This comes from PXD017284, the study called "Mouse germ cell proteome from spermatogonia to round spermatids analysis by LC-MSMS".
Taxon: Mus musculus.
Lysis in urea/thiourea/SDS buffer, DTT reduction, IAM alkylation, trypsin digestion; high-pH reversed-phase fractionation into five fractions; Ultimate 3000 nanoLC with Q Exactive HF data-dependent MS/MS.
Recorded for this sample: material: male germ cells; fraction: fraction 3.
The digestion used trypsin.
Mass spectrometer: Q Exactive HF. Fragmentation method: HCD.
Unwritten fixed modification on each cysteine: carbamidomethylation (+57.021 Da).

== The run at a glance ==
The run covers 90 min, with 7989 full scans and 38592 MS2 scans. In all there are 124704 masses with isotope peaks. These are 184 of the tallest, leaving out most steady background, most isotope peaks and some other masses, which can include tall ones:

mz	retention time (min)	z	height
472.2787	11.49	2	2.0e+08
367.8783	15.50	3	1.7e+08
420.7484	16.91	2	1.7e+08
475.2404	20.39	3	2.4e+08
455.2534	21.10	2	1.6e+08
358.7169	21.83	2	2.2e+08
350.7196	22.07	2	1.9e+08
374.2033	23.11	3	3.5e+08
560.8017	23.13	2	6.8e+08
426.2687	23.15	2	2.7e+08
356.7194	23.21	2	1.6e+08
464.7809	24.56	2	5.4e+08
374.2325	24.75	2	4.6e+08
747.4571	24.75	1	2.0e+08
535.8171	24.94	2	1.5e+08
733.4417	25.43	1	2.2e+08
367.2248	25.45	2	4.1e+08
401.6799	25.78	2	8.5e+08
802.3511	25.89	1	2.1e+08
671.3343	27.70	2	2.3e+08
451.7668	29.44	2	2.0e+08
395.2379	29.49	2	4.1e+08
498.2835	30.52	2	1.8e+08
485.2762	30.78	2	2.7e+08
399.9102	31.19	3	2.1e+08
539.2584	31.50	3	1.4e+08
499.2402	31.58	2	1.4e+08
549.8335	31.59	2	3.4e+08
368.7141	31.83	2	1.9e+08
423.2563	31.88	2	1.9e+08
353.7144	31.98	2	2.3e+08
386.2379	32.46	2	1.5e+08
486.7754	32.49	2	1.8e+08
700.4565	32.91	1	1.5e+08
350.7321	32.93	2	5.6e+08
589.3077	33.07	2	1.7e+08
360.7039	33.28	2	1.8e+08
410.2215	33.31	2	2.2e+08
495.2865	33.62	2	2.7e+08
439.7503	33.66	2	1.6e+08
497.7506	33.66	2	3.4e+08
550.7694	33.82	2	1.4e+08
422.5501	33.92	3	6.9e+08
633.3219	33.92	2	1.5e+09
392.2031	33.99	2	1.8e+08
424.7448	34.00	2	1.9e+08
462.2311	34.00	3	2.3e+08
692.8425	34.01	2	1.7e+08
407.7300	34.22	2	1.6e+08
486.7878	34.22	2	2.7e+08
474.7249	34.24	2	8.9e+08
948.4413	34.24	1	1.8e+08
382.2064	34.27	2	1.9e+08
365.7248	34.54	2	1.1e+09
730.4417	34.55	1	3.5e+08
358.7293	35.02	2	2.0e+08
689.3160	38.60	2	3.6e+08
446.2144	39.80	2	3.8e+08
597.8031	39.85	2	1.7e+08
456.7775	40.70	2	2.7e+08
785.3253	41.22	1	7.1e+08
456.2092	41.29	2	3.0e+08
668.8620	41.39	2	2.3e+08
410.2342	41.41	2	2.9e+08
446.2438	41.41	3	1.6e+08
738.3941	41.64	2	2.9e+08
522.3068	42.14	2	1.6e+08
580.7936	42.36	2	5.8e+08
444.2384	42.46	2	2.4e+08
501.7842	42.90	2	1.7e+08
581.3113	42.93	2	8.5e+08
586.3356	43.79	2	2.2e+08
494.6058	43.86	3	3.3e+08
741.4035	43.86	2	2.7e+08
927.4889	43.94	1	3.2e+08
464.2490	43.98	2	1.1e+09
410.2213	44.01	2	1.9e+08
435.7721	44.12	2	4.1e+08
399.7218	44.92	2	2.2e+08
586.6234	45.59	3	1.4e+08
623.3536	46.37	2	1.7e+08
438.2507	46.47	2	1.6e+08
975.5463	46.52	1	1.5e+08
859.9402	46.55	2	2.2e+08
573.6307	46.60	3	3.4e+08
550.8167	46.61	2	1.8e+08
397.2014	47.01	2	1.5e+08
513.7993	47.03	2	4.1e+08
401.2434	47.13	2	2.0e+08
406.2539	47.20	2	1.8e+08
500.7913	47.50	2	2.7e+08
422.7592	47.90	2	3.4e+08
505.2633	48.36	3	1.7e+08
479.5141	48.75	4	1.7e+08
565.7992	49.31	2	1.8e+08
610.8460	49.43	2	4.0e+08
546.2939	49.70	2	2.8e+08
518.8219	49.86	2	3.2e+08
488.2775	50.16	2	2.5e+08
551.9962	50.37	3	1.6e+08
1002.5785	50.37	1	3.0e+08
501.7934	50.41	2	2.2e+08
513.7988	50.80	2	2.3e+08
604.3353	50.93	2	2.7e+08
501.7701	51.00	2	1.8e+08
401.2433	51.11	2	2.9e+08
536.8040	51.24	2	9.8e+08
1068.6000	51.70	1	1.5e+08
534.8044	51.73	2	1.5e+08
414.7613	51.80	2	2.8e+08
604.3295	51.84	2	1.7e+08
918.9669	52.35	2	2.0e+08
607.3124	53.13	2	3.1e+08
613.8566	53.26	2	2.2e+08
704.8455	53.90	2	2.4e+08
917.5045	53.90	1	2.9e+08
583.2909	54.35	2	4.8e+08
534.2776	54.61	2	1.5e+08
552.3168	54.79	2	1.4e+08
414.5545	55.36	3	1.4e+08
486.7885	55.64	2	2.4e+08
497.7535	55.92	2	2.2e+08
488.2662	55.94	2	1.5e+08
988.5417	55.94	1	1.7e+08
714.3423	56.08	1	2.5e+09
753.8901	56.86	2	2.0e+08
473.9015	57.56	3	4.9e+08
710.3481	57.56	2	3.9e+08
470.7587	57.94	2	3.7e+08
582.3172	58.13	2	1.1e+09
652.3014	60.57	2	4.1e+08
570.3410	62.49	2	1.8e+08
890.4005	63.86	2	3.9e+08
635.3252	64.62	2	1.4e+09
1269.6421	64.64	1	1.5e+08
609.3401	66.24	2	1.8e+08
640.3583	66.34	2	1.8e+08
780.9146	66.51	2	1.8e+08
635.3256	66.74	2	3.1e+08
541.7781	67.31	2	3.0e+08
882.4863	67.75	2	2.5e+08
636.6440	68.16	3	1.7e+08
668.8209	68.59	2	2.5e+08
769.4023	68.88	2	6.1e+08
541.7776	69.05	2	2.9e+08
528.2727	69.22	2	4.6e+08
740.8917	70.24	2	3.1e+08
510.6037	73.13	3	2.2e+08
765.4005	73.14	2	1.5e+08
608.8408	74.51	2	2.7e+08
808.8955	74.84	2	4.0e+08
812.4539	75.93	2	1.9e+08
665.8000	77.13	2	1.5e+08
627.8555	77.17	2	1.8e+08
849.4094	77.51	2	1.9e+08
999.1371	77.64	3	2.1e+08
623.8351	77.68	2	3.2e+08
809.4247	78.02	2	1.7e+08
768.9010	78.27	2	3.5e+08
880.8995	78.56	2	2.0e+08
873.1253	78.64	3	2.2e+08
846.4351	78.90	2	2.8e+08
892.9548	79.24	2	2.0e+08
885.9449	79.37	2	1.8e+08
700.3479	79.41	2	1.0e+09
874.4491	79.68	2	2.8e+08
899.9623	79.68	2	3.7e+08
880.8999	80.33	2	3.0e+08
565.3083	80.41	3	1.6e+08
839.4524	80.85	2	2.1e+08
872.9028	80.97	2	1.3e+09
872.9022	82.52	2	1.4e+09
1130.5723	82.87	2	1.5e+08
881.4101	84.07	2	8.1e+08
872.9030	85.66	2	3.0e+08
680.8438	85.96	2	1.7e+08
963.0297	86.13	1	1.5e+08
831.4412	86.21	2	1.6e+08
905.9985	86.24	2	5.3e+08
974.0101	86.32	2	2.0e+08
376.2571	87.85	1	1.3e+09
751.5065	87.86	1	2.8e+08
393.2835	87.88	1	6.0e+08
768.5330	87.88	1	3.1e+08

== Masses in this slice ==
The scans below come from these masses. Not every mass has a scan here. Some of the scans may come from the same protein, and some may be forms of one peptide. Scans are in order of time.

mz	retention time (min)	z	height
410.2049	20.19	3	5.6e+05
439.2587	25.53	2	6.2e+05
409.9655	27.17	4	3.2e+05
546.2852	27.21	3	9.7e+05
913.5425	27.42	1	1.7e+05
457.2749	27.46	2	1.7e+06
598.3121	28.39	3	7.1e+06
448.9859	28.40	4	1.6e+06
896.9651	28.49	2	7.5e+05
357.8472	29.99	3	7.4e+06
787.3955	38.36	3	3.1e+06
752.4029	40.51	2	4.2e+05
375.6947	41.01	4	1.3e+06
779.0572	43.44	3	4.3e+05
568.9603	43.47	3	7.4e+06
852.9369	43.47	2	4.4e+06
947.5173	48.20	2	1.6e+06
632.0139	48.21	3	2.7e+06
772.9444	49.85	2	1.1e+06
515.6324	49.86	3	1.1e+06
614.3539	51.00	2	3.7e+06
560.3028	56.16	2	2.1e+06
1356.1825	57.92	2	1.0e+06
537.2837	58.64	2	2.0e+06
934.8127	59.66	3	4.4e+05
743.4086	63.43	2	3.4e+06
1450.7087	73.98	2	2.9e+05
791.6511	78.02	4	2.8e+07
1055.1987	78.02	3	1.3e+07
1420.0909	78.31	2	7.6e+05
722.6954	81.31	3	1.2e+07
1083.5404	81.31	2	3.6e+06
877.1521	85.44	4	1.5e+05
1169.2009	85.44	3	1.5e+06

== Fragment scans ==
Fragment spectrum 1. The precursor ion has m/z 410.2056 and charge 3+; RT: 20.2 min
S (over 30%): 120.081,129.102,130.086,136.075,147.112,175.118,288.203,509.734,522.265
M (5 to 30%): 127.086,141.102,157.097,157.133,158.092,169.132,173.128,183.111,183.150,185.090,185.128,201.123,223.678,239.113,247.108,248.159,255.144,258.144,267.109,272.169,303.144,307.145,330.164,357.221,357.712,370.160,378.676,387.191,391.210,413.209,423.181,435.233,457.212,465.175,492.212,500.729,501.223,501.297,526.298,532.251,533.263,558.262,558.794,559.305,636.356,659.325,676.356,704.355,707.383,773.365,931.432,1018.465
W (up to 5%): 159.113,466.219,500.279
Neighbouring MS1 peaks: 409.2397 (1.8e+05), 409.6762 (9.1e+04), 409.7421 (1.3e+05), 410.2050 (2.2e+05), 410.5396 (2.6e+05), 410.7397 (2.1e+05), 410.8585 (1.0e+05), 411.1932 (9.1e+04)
Assigned peaks:
* 175.118 = y1
* 272.169 = y2
* 435.233 = y3
* 522.265 = y4
* 659.325 = y5
* 330.164 = y5++
* 773.365 = y6
* 387.191 = y6++
* 931.432 = y8
* 466.219 = y8++
* 1018.465 = y9
* 509.734 = y9++
* 558.262 = y10++
* 158.092 = y1-NH3
* 255.144 = y2-NH3
* 378.676 = y6-NH3++
* 457.212 = y8-H2O++
* 500.729 = y9-H2O++
* 501.223 = y9-NH3++
* 183.150 = a2
* 157.097 = int PS-CO
* 185.090 = int PS
* 136.075 = imm(Y)
Leading candidate: LPSGTNHSYPR (confidence 99%)
Source protein: Lysine-rich coiled-coil protein 1 (Krcc1, Q99JT5)

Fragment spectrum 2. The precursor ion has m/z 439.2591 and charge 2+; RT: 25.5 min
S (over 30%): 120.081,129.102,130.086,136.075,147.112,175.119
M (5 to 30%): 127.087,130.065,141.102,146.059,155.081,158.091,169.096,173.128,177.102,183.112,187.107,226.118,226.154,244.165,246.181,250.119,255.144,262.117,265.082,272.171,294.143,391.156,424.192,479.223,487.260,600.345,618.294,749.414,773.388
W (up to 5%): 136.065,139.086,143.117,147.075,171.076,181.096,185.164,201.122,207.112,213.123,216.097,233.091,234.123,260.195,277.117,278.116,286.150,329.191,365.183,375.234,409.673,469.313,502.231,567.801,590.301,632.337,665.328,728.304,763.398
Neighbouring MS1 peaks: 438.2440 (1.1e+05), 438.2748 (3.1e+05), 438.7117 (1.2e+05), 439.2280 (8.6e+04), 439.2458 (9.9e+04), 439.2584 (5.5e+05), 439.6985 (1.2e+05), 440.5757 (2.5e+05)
Assigned peaks:
* 147.112 = y1
* 246.181 = y2
* 749.414 = y6
* 632.337 = b5
* 129.102 = y1-H2O
* 130.086 = y1-NH3
* 226.118 = b2-NH3
* 502.231 = b4-NH3
* 120.081 = imm(F)
Leading candidate: KNFEIVK (confidence 85%)
Source protein: Ubiquitin carboxyl-terminal hydrolase 24 (Usp24, B1AY13)

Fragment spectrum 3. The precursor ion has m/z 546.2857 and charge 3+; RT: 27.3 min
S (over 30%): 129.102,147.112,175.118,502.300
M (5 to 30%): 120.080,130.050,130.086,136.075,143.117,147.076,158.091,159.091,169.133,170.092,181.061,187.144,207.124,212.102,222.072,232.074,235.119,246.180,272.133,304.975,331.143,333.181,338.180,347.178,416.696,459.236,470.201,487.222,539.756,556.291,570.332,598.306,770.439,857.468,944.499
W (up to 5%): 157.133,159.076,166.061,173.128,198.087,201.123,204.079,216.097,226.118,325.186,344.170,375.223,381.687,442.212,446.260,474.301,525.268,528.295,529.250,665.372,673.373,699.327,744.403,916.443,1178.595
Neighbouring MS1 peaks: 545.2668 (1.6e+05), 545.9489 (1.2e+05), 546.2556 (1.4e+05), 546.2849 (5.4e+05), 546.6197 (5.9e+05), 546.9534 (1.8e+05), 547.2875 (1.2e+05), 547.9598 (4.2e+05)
Assigned peaks:
* 147.112 = y1
* 246.180 = y2
* 375.223 = y3
* 446.260 = y4
* 770.439 = y7
* 857.468 = y8
* 944.499 = y9
* 459.236 = b4
* 556.291 = b5
* 347.178 = b6++
* 539.756 = b10++
* 129.102 = y1-H2O
* 130.086 = y1-NH3
* 442.212 = b4-NH3
* 381.687 = b7-H2O++
* 528.295 = a5
* 325.186 = int PNL
* 331.143 = int CAV
Leading candidate: KCAVPHSSPNLAEVK (confidence 99%)
Source protein: Protein deacetylase HDAC6 (Hdac6, Q9Z2V5)

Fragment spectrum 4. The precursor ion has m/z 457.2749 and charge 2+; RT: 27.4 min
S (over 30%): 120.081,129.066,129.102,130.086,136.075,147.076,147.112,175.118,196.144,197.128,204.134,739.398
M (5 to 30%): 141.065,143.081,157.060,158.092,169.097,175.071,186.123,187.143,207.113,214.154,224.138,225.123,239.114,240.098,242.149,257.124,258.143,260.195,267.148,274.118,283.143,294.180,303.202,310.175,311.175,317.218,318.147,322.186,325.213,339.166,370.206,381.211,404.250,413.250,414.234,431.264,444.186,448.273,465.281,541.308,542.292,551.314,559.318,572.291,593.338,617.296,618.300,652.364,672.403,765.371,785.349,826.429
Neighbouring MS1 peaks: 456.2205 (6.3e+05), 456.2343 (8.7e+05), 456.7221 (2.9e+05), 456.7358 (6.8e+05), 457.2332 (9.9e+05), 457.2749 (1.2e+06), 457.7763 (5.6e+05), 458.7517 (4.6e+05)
Assigned peaks:
* 147.112 = y1
* 204.134 = y2
* 303.202 = y3
* 431.264 = y4
* 559.318 = y5
* 672.403 = y6
* 242.149 = b2
* 129.102 = y1-H2O
* 130.086 = y1-NH3
* 186.123 = y2-H2O
* 413.250 = y4-H2O
* 414.234 = y4-NH3
* 542.292 = y5-NH3
* 224.138 = b2-H2O
* 225.123 = b2-NH3
* 465.281 = b4-H2O
* 593.338 = b5-H2O
* 214.154 = a2
* 448.273 = p-H2O++
* 370.206 = int IQQ
Leading candidate: QLIQQVGK (confidence 99%)
Source protein: Spatacsin (Spg11, Q3UHA3)

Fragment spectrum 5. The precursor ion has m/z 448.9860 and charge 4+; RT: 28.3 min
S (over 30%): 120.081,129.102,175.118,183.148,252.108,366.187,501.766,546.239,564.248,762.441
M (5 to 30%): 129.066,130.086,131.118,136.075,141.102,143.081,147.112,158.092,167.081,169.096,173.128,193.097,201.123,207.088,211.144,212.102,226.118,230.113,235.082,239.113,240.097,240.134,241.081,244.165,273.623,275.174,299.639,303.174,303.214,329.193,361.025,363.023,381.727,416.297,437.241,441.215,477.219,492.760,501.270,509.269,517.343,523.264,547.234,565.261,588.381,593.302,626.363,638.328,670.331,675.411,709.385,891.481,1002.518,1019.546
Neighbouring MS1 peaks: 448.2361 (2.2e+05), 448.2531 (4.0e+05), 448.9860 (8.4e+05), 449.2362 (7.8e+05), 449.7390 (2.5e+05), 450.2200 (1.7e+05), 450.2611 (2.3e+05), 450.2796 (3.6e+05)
Assigned peaks:
* 175.118 = y1
* 303.214 = y2
* 416.297 = y3
* 517.343 = y4
* 588.381 = y5
* 675.411 = y6
* 762.441 = y7
* 381.727 = y7++
* 891.481 = y8
* 1019.546 = y9
* 252.108 = b2
* 477.219 = b4
* 239.113 = b4++
* 564.248 = b5
* 158.092 = y1-NH3
* 437.241 = y8-H2O++
* 1002.518 = y9-NH3
* 501.270 = y9-H2O++
* 501.766 = y9-NH3++
* 235.082 = b2-NH3
* 546.239 = b5-H2O
* 273.623 = b5-H2O++
* 183.148 = int PL-CO
* 211.144 = int PL
* 212.102 = int NP
* 226.118 = int PQ
Leading candidate: HNPQSPLQESSATLKR (confidence 99%)
Source protein: Protein deacetylase HDAC6 (Hdac6, Q9Z2V5)

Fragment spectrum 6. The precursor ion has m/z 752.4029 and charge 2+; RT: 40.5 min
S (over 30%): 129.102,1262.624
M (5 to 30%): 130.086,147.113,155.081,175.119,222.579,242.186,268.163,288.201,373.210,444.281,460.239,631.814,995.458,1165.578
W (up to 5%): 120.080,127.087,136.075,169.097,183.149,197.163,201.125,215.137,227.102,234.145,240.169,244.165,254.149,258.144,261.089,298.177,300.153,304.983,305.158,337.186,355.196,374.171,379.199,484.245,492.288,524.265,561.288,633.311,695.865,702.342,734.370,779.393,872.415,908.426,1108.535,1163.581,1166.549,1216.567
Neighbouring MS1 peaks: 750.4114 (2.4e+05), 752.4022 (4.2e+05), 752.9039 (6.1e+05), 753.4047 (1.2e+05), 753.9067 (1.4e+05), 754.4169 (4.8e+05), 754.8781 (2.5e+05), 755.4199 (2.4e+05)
Assigned peaks:
* 147.113 = y1
* 373.210 = y3
* 460.239 = y4
* 561.288 = y5
* 779.393 = y7
* 908.426 = y8
* 995.458 = y9
* 1108.535 = y10
* 1165.578 = y11
* 1262.624 = y12
* 631.814 = y12++
* 695.865 = y13++
* 242.186 = b2
* 129.102 = y1-H2O
* 130.086 = y1-NH3
* 258.144 = y2-H2O
* 355.196 = y3-H2O
* 268.163 = int PGI
* 120.080 = imm(F)
Leading candidate: IKPGISEFATSPEK (confidence 99%)
Source protein: Ectonucleoside triphosphate diphosphohydrolase 4 (Entpd4, Q9DBT4)

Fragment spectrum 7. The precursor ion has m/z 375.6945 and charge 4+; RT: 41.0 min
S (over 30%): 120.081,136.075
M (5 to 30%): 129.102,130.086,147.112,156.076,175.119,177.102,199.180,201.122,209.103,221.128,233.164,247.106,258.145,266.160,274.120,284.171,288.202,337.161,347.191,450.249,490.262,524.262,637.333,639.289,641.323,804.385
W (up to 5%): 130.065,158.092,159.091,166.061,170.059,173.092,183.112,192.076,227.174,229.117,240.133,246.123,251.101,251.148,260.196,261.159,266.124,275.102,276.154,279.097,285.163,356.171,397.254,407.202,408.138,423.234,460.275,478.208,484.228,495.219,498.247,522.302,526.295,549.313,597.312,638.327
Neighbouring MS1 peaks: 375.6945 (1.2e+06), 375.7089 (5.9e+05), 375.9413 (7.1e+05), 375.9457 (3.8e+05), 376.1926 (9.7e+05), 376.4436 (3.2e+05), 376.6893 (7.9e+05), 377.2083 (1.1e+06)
Assigned peaks:
* 147.112 = y1
* 284.171 = y2
* 397.254 = y3
* 526.295 = y4
* 641.323 = y5
* 804.385 = y6
* 356.171 = b3
* 484.228 = b4
* 597.312 = b5
* 129.102 = y1-H2O
* 130.086 = y1-NH3
* 266.160 = y2-H2O
* 209.103 = int AH
* 251.101 = int YD-CO
* 251.148 = int LH
* 266.124 = int HQ
* 279.097 = int YD
* 337.161 = int AHQ
* 408.138 = int YDE
* 495.219 = int DELH
* 120.081 = imm(F)
* 136.075 = imm(Y)
Leading candidate: FAHQLVYDELHK (confidence 99%)
Source protein: Muskelin (Mkln1, O89050)

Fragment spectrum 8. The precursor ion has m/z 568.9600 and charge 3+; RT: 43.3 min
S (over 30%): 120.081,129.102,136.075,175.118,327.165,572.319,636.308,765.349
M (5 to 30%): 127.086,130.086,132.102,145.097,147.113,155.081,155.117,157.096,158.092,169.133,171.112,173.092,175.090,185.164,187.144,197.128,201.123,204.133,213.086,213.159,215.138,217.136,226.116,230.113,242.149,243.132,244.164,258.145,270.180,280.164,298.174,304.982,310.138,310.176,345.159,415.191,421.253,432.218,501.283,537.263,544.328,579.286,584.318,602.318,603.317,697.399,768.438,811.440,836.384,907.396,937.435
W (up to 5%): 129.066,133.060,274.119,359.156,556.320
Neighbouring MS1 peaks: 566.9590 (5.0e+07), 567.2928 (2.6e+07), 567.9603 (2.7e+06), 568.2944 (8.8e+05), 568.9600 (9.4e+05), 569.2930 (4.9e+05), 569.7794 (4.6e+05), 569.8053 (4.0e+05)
Assigned peaks:
* 175.118 = y1
* 432.218 = y3
* 579.286 = y4
* 636.308 = y5
* 765.349 = y6
* 836.384 = y7
* 937.435 = y8
* 501.283 = b5
* 572.319 = b6
* 768.438 = b8
* 158.092 = y1-NH3
* 415.191 = y3-NH3
* 544.328 = a6
* 242.149 = int VAA
* 274.119 = int AAM
* 280.164 = int PVT-H2O
* 298.174 = int PVT
* 345.159 = int AAMA
* 359.156 = int TAEG
* 120.081 = imm(F)
Leading candidate: KVAAMAPVTAEGFQER (confidence 99%)
Source protein: Cytoplasmic 60S subunit biogenesis factor ZNF622 (Znf622, Q91VY9)

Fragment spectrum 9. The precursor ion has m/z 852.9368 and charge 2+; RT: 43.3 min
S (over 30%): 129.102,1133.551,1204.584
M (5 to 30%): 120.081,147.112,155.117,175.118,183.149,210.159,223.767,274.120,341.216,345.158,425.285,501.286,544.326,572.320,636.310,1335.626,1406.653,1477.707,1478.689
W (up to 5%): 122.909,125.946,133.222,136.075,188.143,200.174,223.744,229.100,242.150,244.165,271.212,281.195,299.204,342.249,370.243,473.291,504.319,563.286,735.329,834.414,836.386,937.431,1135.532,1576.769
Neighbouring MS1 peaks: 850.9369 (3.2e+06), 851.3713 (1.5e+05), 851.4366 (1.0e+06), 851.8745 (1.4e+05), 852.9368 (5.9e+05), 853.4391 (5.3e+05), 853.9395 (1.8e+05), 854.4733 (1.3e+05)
Same neutral mass as scan 8, in a different charge state and at about the same time. Recurring here: scan 8's b5, b6, y1, y5, y7 and y8.
Assigned peaks:
* 175.118 = y1
* 636.310 = y5
* 836.386 = y7
* 937.431 = y8
* 1133.551 = y10
* 1204.584 = y11
* 1335.626 = y12
* 1406.653 = y13
* 1477.707 = y14
* 1576.769 = y15
* 299.204 = b3
* 370.243 = b4
* 501.286 = b5
* 572.320 = b6
* 210.159 = b2-H2O
* 281.195 = b3-H2O
* 200.174 = a2
* 271.212 = a3
* 342.249 = a4
* 544.326 = a6
* 242.150 = int VAA
* 274.120 = int AAM
* 345.158 = int AAMA
* 120.081 = imm(F)
Leading candidate: KVAAMAPVTAEGFQER (confidence 99%)
Source protein: Cytoplasmic 60S subunit biogenesis factor ZNF622 (Znf622, Q91VY9)

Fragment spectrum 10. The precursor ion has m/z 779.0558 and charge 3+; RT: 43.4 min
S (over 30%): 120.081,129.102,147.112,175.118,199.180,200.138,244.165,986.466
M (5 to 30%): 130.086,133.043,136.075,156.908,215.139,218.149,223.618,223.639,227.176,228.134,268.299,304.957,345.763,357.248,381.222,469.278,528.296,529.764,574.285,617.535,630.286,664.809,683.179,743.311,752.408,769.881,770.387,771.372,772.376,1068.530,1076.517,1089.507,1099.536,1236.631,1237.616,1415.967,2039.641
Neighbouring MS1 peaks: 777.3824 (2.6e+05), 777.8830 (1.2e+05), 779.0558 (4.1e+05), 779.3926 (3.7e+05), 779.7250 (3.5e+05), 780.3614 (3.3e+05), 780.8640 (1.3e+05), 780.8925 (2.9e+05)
Assigned peaks:
* 147.112 = y1
* 244.165 = y2
* 381.222 = y3
* 771.372 = y6
* 986.466 = y8
* 1099.536 = y9
* 227.176 = b2
* 528.296 = b5
* 752.408 = b7
* 1236.631 = b13
* 129.102 = y1-H2O
* 130.086 = y1-NH3
* 1076.517 = b11-H2O
* 574.285 = b12-H2O++
* 199.180 = a2
* 120.081 = imm(F)
Leading candidate: IIVN[Deamidated]SHSPASSAAISQQDFHPK (confidence 75%)
Source protein: Ubiquitin carboxyl-terminal hydrolase 24 (Usp24, B1AY13), if the peptide is right

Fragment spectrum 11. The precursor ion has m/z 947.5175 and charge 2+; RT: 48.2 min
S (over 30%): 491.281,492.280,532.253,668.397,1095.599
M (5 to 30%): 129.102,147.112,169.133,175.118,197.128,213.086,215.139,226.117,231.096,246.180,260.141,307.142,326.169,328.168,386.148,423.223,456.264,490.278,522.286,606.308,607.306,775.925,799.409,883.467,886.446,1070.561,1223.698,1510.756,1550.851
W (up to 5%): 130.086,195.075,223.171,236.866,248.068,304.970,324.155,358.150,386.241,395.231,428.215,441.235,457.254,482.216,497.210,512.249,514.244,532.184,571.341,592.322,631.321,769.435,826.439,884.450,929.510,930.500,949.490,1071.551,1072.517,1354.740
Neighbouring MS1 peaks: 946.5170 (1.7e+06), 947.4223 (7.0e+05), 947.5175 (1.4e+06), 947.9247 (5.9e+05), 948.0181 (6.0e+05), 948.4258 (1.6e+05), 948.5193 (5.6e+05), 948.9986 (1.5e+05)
Assigned peaks:
* 147.112 = y1
* 246.180 = y2
* 571.341 = y5
* 668.397 = y6
* 769.435 = y7
* 1095.599 = y10
* 1223.698 = y11
* 1354.740 = y12
* 1550.851 = y14
* 775.925 = y14++
* 231.096 = b2
* 441.235 = b4
* 129.102 = y1-H2O
* 130.086 = y1-NH3
* 457.254 = y4-NH3
* 213.086 = b2-H2O
* 326.169 = b3-H2O
* 423.223 = b4-H2O
* 522.286 = b5-H2O
* 324.155 = int PPE
* 328.168 = int PVM
* 428.215 = int PTQT
* 456.264 = int PVMK
Leading candidate: ETIPVMKPTQTPPEVVK (confidence 99%)
Source protein: Transcription initiation factor TFIID subunit 3 (Taf3, Q5HZG4)

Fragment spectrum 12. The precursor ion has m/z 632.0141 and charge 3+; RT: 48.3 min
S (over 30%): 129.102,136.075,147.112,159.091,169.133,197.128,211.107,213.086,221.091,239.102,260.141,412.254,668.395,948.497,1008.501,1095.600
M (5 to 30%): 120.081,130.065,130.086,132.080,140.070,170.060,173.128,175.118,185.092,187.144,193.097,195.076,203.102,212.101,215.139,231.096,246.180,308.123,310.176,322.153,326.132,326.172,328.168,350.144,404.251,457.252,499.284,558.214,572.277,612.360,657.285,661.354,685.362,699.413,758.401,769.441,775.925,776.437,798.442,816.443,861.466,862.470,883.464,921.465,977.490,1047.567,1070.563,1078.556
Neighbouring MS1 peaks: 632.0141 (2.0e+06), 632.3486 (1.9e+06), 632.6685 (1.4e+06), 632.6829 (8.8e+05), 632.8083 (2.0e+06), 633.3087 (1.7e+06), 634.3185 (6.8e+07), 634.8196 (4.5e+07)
The same neutral mass as scan 11, at another charge and at about the same time. The peaks in common include scan 11's b2, y1, y2, y6, y7, y10 and y14++.
Assigned peaks:
* 147.112 = y1
* 246.180 = y2
* 173.128 = y3++
* 668.395 = y6
* 769.441 = y7
* 1095.600 = y10
* 775.925 = y14++
* 231.096 = b2
* 129.102 = y1-H2O
* 130.086 = y1-NH3
* 213.086 = b2-H2O
* 326.172 = b3-H2O
* 203.102 = a2
* 328.168 = int PVM
Leading candidate: ETIPVMKPTQTPPEVVK (confidence 99%)
Source protein: Transcription initiation factor TFIID subunit 3 (Taf3, Q5HZG4)

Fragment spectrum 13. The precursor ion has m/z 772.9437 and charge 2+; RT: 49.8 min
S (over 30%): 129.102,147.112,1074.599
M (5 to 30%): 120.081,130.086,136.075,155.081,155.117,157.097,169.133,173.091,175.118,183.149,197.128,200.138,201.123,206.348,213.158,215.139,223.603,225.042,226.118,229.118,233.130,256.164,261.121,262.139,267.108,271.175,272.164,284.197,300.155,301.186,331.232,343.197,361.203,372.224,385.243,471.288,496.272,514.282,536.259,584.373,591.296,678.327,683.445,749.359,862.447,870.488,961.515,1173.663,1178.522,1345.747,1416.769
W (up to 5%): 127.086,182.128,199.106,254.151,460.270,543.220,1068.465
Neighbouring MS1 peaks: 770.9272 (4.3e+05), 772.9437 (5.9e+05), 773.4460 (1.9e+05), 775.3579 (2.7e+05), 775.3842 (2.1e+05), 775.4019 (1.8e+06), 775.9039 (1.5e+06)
Assigned peaks:
* 147.112 = y1
* 262.139 = y2
* 361.203 = y3
* 591.296 = y5
* 678.327 = y6
* 749.359 = y7
* 862.447 = y8
* 961.515 = y9
* 1074.599 = y10
* 1173.663 = y11
* 1345.747 = y13
* 1416.769 = y14
* 200.138 = b2
* 301.186 = b3
* 372.224 = b4
* 471.288 = b5
* 584.373 = b6
* 683.445 = b7
* 129.102 = y1-H2O
* 130.086 = y1-NH3
* 343.197 = y3-H2O
* 182.128 = b2-H2O
* 155.081 = int AT-H2O
* 173.091 = int AT
* 201.123 = int EV-CO
* 213.158 = int VL
* 229.118 = int EV
* 284.197 = int AVL
* 385.243 = int TAVL
Leading candidate: KATAVLVIASTEVDK (confidence 99%)
Source protein: Eukaryotic translation initiation factor 2A (Eif2a, Q8BJW6)

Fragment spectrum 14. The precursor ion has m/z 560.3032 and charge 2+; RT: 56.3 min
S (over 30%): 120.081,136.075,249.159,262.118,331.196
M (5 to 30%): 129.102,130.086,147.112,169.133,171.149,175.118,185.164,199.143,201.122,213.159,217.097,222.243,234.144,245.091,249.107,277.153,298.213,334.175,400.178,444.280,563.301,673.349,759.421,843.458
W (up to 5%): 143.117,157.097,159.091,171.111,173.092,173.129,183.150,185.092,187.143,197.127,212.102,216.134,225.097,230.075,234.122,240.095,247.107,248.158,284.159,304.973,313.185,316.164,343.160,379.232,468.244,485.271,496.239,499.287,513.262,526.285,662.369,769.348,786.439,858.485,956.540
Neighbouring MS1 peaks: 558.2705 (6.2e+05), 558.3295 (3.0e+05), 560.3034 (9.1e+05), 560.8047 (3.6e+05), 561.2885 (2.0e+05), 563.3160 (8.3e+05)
Assigned peaks:
* 147.112 = y1
* 234.144 = y2
* 331.196 = y3
* 444.280 = y4
* 673.349 = y6
* 786.439 = y7
* 843.458 = y8
* 956.540 = y9
* 277.153 = b2
* 334.175 = b3
* 129.102 = y1-H2O
* 130.086 = y1-NH3
* 216.134 = y2-H2O
* 313.185 = y3-H2O
* 316.164 = b3-H2O
* 249.159 = a2
* 143.117 = int LG-CO
* 157.097 = int PS-CO
* 171.111 = int LG
* 185.092 = int PS
* 230.075 = int ND
* 343.160 = int LND
* 400.178 = int GLND
* 136.075 = imm(Y)
Leading candidate: YLGLNDLPSK (confidence 99%)
Source protein: Spatacsin (Spg11, Q3UHA3)

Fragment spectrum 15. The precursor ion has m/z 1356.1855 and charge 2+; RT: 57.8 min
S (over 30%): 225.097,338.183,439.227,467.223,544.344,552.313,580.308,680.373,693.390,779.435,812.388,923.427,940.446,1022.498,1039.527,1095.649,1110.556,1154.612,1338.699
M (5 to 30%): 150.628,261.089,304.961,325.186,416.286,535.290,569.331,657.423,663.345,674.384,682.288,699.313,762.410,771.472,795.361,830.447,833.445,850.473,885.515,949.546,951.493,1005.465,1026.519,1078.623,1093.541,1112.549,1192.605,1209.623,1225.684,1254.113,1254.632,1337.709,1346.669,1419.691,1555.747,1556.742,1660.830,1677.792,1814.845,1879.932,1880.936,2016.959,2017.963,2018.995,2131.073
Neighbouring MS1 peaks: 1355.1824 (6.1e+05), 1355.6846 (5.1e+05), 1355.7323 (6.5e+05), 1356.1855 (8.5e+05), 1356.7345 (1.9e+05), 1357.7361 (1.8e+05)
Assigned peaks:
* 1154.612 = y11
* 1879.932 = y18
* 2016.959 = y19
* 225.097 = b2
* 338.183 = b3
* 467.223 = b4
* 580.308 = b5
* 693.390 = b6
* 830.447 = b7
* 1555.747 = b14
* 439.227 = a4
* 552.313 = a5
* 1346.669 = p-NH3++
* 680.373 = int PRPTVE
* 1556.742 = b14 isotope
* 1880.936 = y18 isotope
* 2017.963 = y19 isotope
Leading candidate: SHIEIIHGYATFADGPRPTVEVN[Deamidated]GK as its M+2 isotope (confidence 50%)
Source protein: Glutathione reductase, mitochondrial (Gsr, P47791), if the peptide is right

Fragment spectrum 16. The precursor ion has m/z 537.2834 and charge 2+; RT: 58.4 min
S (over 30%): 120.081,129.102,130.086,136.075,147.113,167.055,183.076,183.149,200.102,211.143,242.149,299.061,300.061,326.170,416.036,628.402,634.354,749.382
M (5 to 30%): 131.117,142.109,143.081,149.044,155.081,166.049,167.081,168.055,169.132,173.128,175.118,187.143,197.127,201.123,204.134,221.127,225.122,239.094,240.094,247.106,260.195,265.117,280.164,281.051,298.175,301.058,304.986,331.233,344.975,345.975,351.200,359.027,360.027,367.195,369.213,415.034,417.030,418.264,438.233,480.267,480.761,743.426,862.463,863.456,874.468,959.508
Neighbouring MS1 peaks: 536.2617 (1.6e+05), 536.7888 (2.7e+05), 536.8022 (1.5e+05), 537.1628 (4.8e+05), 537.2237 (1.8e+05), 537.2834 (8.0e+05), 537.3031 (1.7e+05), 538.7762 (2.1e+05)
Assigned peaks:
* 147.113 = y1
* 260.195 = y2
* 331.233 = y3
* 418.264 = y4
* 628.402 = y6
* 743.426 = y7
* 874.468 = y8
* 200.102 = b2
* 129.102 = y1-H2O
* 130.086 = y1-NH3
* 183.076 = b2-NH3
Leading candidate: AQMDPLSALK (confidence 99%)
Source protein: Muskelin (Mkln1, O89050)

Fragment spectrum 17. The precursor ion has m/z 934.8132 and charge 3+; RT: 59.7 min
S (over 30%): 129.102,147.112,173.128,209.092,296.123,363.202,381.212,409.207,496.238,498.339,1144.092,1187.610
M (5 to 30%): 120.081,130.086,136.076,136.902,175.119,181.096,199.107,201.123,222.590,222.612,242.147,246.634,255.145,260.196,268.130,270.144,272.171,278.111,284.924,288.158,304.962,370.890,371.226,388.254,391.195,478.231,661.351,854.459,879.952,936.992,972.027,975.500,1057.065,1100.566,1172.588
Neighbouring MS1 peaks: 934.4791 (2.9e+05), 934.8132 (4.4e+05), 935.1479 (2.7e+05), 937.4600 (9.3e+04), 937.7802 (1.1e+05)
Assigned peaks:
* 147.112 = y1
* 260.196 = y2
* 388.254 = y3
* 661.351 = y6
* 975.500 = y9
* 879.952 = y16++
* 1057.065 = y20++
* 1144.092 = y22++
* 1187.610 = y23++
* 129.102 = y1-H2O
* 130.086 = y1-NH3
* 371.226 = y3-NH3
* 209.092 = b2-H2O
* 296.123 = b3-H2O
* 409.207 = b4-H2O
* 496.238 = b5-H2O
* 199.107 = a2
* 173.128 = int SL-CO
* 201.123 = int SL
* 242.147 = int QL
Leading candidate: EPSLSSSGLALTSRPDQVSQVSGEQLK as its M+2 isotope (confidence 90%)
Source protein: Mitogen-activated protein kinase-binding protein 1 (Mapkbp1, Q6NS57)

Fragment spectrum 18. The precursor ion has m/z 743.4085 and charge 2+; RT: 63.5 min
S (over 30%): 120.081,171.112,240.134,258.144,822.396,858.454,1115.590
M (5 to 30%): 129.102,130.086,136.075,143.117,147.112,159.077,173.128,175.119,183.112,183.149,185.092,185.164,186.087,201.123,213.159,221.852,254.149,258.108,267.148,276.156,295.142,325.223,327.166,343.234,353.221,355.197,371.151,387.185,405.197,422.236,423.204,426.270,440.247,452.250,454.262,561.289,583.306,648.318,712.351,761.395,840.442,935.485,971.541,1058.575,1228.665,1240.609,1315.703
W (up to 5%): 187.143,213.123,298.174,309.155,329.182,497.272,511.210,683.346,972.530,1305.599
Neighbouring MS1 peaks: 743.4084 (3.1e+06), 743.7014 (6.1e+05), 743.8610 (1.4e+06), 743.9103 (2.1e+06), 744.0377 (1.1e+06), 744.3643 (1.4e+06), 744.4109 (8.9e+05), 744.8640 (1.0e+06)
Assigned peaks:
* 147.112 = y1
* 276.156 = y2
* 405.197 = y3
* 561.289 = y5
* 648.318 = y6
* 761.395 = y7
* 858.454 = y8
* 971.541 = y9
* 1058.575 = y10
* 1115.590 = y11
* 1228.665 = y12
* 1315.703 = y13
* 171.112 = b2
* 258.144 = b3
* 129.102 = y1-H2O
* 130.086 = y1-NH3
* 387.185 = y3-H2O
* 840.442 = y8-H2O
* 240.134 = b3-H2O
* 353.221 = b4-H2O
* 497.272 = b6-H2O
* 143.117 = a2
* 159.077 = int AS
* 173.128 = int SL-CO
* 183.112 = int SL-H2O
* 201.123 = int SL
* 298.174 = int SLP
* 329.182 = int ASLG
* 355.197 = int GSLP
* 454.262 = int PLSGV
* 583.306 = int PLSGVE
Leading candidate: VASLGSLPLSGVEEK (confidence 99%)
Source protein: Histone-lysine N-methyltransferase 2B (Kmt2b, O08550)

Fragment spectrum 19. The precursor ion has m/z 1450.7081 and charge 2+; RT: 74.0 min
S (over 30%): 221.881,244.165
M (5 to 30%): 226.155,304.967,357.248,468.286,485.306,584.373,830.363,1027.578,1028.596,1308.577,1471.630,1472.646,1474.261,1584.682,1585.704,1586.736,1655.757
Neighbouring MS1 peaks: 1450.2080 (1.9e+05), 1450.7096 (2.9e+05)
Assigned peaks:
* 244.165 = y2
* 357.248 = y3
* 485.306 = y4
* 584.373 = y5
* 1027.578 = y10
* 1308.577 = b12
* 1471.630 = b13
* 1655.757 = b15
* 226.155 = y2-H2O
Leading candidate: TGASYYGEQTLHYIATN[Deamidated]GESAVVQLPK as its M+2 isotope (confidence 90%)
Source protein: Eukaryotic translation initiation factor 2A (Eif2a, Q8BJW6)

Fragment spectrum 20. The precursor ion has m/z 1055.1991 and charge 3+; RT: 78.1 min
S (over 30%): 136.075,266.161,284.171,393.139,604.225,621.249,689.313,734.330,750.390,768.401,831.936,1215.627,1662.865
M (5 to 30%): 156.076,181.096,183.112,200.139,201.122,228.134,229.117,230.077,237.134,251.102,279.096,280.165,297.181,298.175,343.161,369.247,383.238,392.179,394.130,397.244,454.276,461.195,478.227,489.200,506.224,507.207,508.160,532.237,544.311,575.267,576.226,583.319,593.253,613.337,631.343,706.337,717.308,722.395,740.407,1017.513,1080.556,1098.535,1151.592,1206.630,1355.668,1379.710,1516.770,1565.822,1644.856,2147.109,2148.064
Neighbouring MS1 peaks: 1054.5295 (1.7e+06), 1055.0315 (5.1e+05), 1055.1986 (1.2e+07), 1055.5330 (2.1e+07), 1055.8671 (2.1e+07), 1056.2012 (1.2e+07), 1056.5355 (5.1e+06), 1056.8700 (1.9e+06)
Assigned peaks:
* 284.171 = y2
* 383.238 = y3
* 454.276 = y4
* 583.319 = y5
* 1098.535 = y10
* 1355.668 = y13
* 1565.822 = y15
* 1662.865 = y16
* 831.936 = y16++
* 1017.513 = y19++
* 1215.627 = y23++
* 229.117 = b2
* 392.179 = b3
* 507.207 = b4
* 621.249 = b5
* 734.330 = b6
* 266.161 = y2-H2O
* 1644.856 = y16-H2O
* 1206.630 = y23-H2O++
* 489.200 = b4-H2O
* 604.225 = b5-NH3
* 717.308 = b6-NH3
* 201.122 = a2
* 593.253 = a5
* 706.337 = a6
* 200.139 = int NI-CO
* 228.134 = int NI
* 230.077 = int DN
* 237.134 = int VH
* 251.102 = int DY-CO
* 279.096 = int DY
* 280.165 = int PTV-H2O
* 298.175 = int PTV
* 343.161 = int DNI
* 393.139 = int YDN
* 397.244 = int PTVV
* 506.224 = int YDNI
* 544.311 = int PTVVF
* 631.343 = int PTVVFS
* 136.075 = imm(Y)
Leading candidate: LDYDNIPTVVFSHPPIGTVGLTEDEAVHK (confidence 99%)
Source protein: Glutathione reductase, mitochondrial (Gsr, P47791)

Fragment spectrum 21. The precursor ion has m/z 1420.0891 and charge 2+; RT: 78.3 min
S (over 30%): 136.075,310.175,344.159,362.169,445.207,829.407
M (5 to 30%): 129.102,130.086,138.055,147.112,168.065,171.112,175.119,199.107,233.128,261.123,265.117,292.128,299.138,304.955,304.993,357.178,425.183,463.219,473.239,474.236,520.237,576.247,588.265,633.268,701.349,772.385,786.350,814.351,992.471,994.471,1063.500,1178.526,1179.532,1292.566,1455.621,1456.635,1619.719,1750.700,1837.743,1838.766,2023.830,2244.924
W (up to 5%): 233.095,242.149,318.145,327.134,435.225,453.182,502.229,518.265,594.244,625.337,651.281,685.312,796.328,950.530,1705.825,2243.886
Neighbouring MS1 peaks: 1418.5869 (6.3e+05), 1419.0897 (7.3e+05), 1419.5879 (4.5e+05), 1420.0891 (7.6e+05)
Assigned peaks:
* 147.112 = y1
* 310.175 = y2
* 473.239 = y3
* 588.265 = y4
* 701.349 = y5
* 772.385 = y6
* 829.407 = y7
* 992.471 = y8
* 1063.500 = y9
* 1178.526 = y10
* 1456.635 = y12
* 1750.700 = y14
* 1837.743 = y15
* 2023.830 = y17
* 2243.886 = y19
* 199.107 = b2
* 362.169 = b3
* 463.219 = b4
* 651.281 = b6
* 814.351 = b7
* 129.102 = y1-H2O
* 130.086 = y1-NH3
* 344.159 = b3-H2O
* 445.207 = b4-H2O
* 576.247 = b5-H2O
* 633.268 = b6-H2O
* 796.328 = b7-H2O
* 171.112 = a2
* 435.225 = a4
* 786.350 = a7
* 233.095 = int TM
* 233.128 = int PY-CO
* 242.149 = int GAL
* 261.123 = int PY
* 265.117 = int YT
* 292.128 = int AYG
* 299.138 = int YY-CO
* 327.134 = int YY
* 357.178 = int GALD
* 453.182 = int YTMG
* 136.075 = imm(Y)
* 1179.532 = y10 isotope
Leading candidate: TPYTMGYGESMYYN[Deamidated]DAYGALDYYK as its M+2 isotope (confidence 75%) / TPYTMGYGESMYYNDAYGALDYYK as its M+3 isotope (confidence 15%)
Deamidation and a 13C precursor both add about 1 Da.
Source protein: RNA-binding protein 4B (Rbm4b, Q8VE92)

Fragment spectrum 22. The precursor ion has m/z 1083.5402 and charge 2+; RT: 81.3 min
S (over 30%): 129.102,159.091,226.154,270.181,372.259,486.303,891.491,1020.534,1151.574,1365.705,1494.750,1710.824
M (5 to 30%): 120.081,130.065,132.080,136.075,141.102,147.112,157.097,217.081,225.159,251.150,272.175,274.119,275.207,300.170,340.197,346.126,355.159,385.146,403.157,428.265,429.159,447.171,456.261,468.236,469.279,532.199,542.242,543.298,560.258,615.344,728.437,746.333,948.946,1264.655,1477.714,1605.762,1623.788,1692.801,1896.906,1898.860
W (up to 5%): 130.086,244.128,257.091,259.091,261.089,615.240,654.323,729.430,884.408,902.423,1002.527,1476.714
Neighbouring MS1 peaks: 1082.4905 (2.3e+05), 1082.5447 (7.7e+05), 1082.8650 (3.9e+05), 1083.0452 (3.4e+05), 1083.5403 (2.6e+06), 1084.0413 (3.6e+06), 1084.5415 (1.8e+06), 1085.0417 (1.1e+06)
Assigned peaks:
* 147.112 = y1
* 275.207 = y2
* 372.259 = y3
* 486.303 = y4
* 615.344 = y5
* 891.491 = y7
* 1020.534 = y8
* 1151.574 = y9
* 1264.655 = y10
* 1365.705 = y11
* 1494.750 = y12
* 1623.788 = y13
* 1710.824 = y14
* 1896.906 = y15
* 948.946 = y15++
* 157.097 = b2
* 270.181 = b3
* 456.261 = b4
* 902.423 = b8
* 130.086 = y1-NH3
* 469.279 = y4-NH3
* 1002.527 = y8-H2O
* 1477.714 = y12-NH3
* 1692.801 = y14-H2O
* 654.323 = b6-H2O
* 884.408 = b8-H2O
* 129.102 = a2
* 428.265 = a4
* 217.081 = int SE
* 226.154 = int PK
* 259.091 = int EE
* 261.089 = int ME
* 272.175 = int IW-CO
* 274.119 = int WS
* 300.170 = int IW
* 340.197 = int NPK
* 346.126 = int SEE
* 403.157 = int WSE
* 447.171 = int SEET
* 532.199 = int WSEE
* 136.075 = imm(Y)
* 159.091 = imm(W)
Leading candidate: GVIWSEETLMEYLENPKK (confidence 99%)
Source protein: Cytochrome c, testis-specific (Cyct, P00015)

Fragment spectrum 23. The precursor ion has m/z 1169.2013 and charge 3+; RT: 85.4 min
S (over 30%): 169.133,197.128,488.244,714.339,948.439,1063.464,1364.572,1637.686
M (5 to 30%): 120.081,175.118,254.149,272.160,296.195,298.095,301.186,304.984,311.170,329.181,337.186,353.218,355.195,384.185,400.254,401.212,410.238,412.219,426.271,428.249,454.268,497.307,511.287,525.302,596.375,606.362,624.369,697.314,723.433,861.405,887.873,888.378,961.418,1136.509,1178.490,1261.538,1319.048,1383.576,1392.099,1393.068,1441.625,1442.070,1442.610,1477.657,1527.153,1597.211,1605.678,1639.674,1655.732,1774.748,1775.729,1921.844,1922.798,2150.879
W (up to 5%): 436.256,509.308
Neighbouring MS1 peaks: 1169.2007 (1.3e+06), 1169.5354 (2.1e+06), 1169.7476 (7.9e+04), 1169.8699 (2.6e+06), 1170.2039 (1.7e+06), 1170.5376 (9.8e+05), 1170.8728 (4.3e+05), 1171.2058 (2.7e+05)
Assigned peaks:
* 175.118 = y1
* 401.212 = y3
* 488.244 = y4
* 714.339 = y6
* 861.405 = y7
* 948.439 = y8
* 1063.464 = y9
* 1178.490 = y10
* 1364.572 = y11
* 1477.657 = y12
* 1637.686 = y13
* 1774.748 = y14
* 887.873 = y14++
* 961.418 = y15++
* 2150.879 = y17
* 1392.099 = y22++
* 1441.625 = y23++
* 197.128 = b2
* 296.195 = b3
* 353.218 = b4
* 454.268 = b5
* 511.287 = b6
* 624.369 = b7
* 723.433 = b8
* 384.185 = y3-NH3
* 697.314 = y6-NH3
* 1383.576 = y22-NH3++
* 1597.211 = y27-NH3++
* 436.256 = b5-H2O
* 606.362 = b7-H2O
* 169.133 = a2
* 426.271 = a5
* 596.375 = a7
* 254.149 = int PVG
* 272.160 = int TGL
* 298.095 = int HC
* 329.181 = int GTGL
* 355.195 = int PVGT
* 412.219 = int PVGTG
* 525.302 = int PVGTGL
* 120.081 = imm(F)
* 888.378 = y14++ isotope
Leading candidate: VPVGTGLVFDEQLNDFHCLWDDSFPESPER (confidence 99%)
Source protein: Protein deacetylase HDAC6 (Hdac6, Q9Z2V5)

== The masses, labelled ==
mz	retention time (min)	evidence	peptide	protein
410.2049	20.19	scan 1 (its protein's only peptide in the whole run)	LPSGTNHSYPR	Krcc1 (rests on one peptide)
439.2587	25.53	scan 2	KNFEIVK	Usp24
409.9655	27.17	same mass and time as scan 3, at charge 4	KCAVPHSSPNLAEVK	Hdac6
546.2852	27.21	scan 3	KCAVPHSSPNLAEVK	Hdac6
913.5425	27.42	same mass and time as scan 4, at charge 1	QLIQQVGK	Spg11
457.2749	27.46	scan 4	QLIQQVGK	Spg11
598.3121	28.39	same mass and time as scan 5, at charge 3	HNPQSPLQESSATLKR	Hdac6
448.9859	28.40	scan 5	HNPQSPLQESSATLKR	Hdac6
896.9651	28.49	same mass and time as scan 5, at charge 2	HNPQSPLQESSATLKR	Hdac6
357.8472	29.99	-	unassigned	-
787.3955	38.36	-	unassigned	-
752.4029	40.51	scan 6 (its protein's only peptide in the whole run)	IKPGISEFATSPEK	Entpd4 (rests on one peptide)
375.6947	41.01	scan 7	FAHQLVYDELHK	Mkln1
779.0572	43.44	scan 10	IIVN[Deamidated]SHSPASSAAISQQDFHPK (uncertain)	Usp24, if the peptide is right
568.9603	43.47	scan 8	KVAAMAPVTAEGFQER	Znf622
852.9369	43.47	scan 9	KVAAMAPVTAEGFQER	Znf622
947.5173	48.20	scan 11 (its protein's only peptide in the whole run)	ETIPVMKPTQTPPEVVK	Taf3 (rests on one peptide)
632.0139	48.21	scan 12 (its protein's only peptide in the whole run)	ETIPVMKPTQTPPEVVK	Taf3 (rests on one peptide)
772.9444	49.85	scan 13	KATAVLVIASTEVDK	Eif2a
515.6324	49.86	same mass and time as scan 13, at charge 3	KATAVLVIASTEVDK	Eif2a
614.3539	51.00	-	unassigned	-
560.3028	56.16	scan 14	YLGLNDLPSK	Spg11
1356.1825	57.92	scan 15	SHIEIIHGYATFADGPRPTVEVN[Deamidated]GK as its M+2 isotope (uncertain)	Gsr, if the peptide is right
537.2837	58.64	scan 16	AQMDPLSALK	Mkln1
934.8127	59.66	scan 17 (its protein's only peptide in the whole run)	EPSLSSSGLALTSRPDQVSQVSGEQLK as its M+2 isotope	Mapkbp1 (rests on one peptide)
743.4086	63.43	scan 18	VASLGSLPLSGVEEK	Kmt2b
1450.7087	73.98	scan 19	TGASYYGEQTLHYIATN[Deamidated]GESAVVQLPK as its M+2 isotope	Eif2a
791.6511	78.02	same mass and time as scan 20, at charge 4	LDYDNIPTVVFSHPPIGTVGLTEDEAVHK	Gsr
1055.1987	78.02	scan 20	LDYDNIPTVVFSHPPIGTVGLTEDEAVHK	Gsr
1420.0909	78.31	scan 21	TPYTMGYGESMYYN[Deamidated]DAYGALDYYK as its M+2 isotope (uncertain)	Rbm4b
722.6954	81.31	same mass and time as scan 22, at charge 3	GVIWSEETLMEYLENPKK	Cyct
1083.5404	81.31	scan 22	GVIWSEETLMEYLENPKK	Cyct
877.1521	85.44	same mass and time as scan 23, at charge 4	VPVGTGLVFDEQLNDFHCLWDDSFPESPER	Hdac6
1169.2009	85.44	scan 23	VPVGTGLVFDEQLNDFHCLWDDSFPESPER	Hdac6

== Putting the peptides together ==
- Scans 3, 5 and 23: 3 peptides of Protein deacetylase HDAC6 (Hdac6, Q9Z2V5). These scans cover residues 17-32, 36-50 and 81-110 of its 1149 residues.
- Scans 4 and 14: 2 peptides of Spatacsin (Spg11, Q3UHA3). These scans cover residues 1220-1227 and 1840-1849 of its 2430 residues.
- Scans 7 and 16: 2 peptides of Muskelin (Mkln1, O89050). These scans cover residues 585-596 and 648-657 of its 735 residues.
- Scans 13 and 19: 2 peptides of Eukaryotic translation initiation factor 2A (Eif2a, Q8BJW6). These scans cover residues 231-272 of its 581 residues.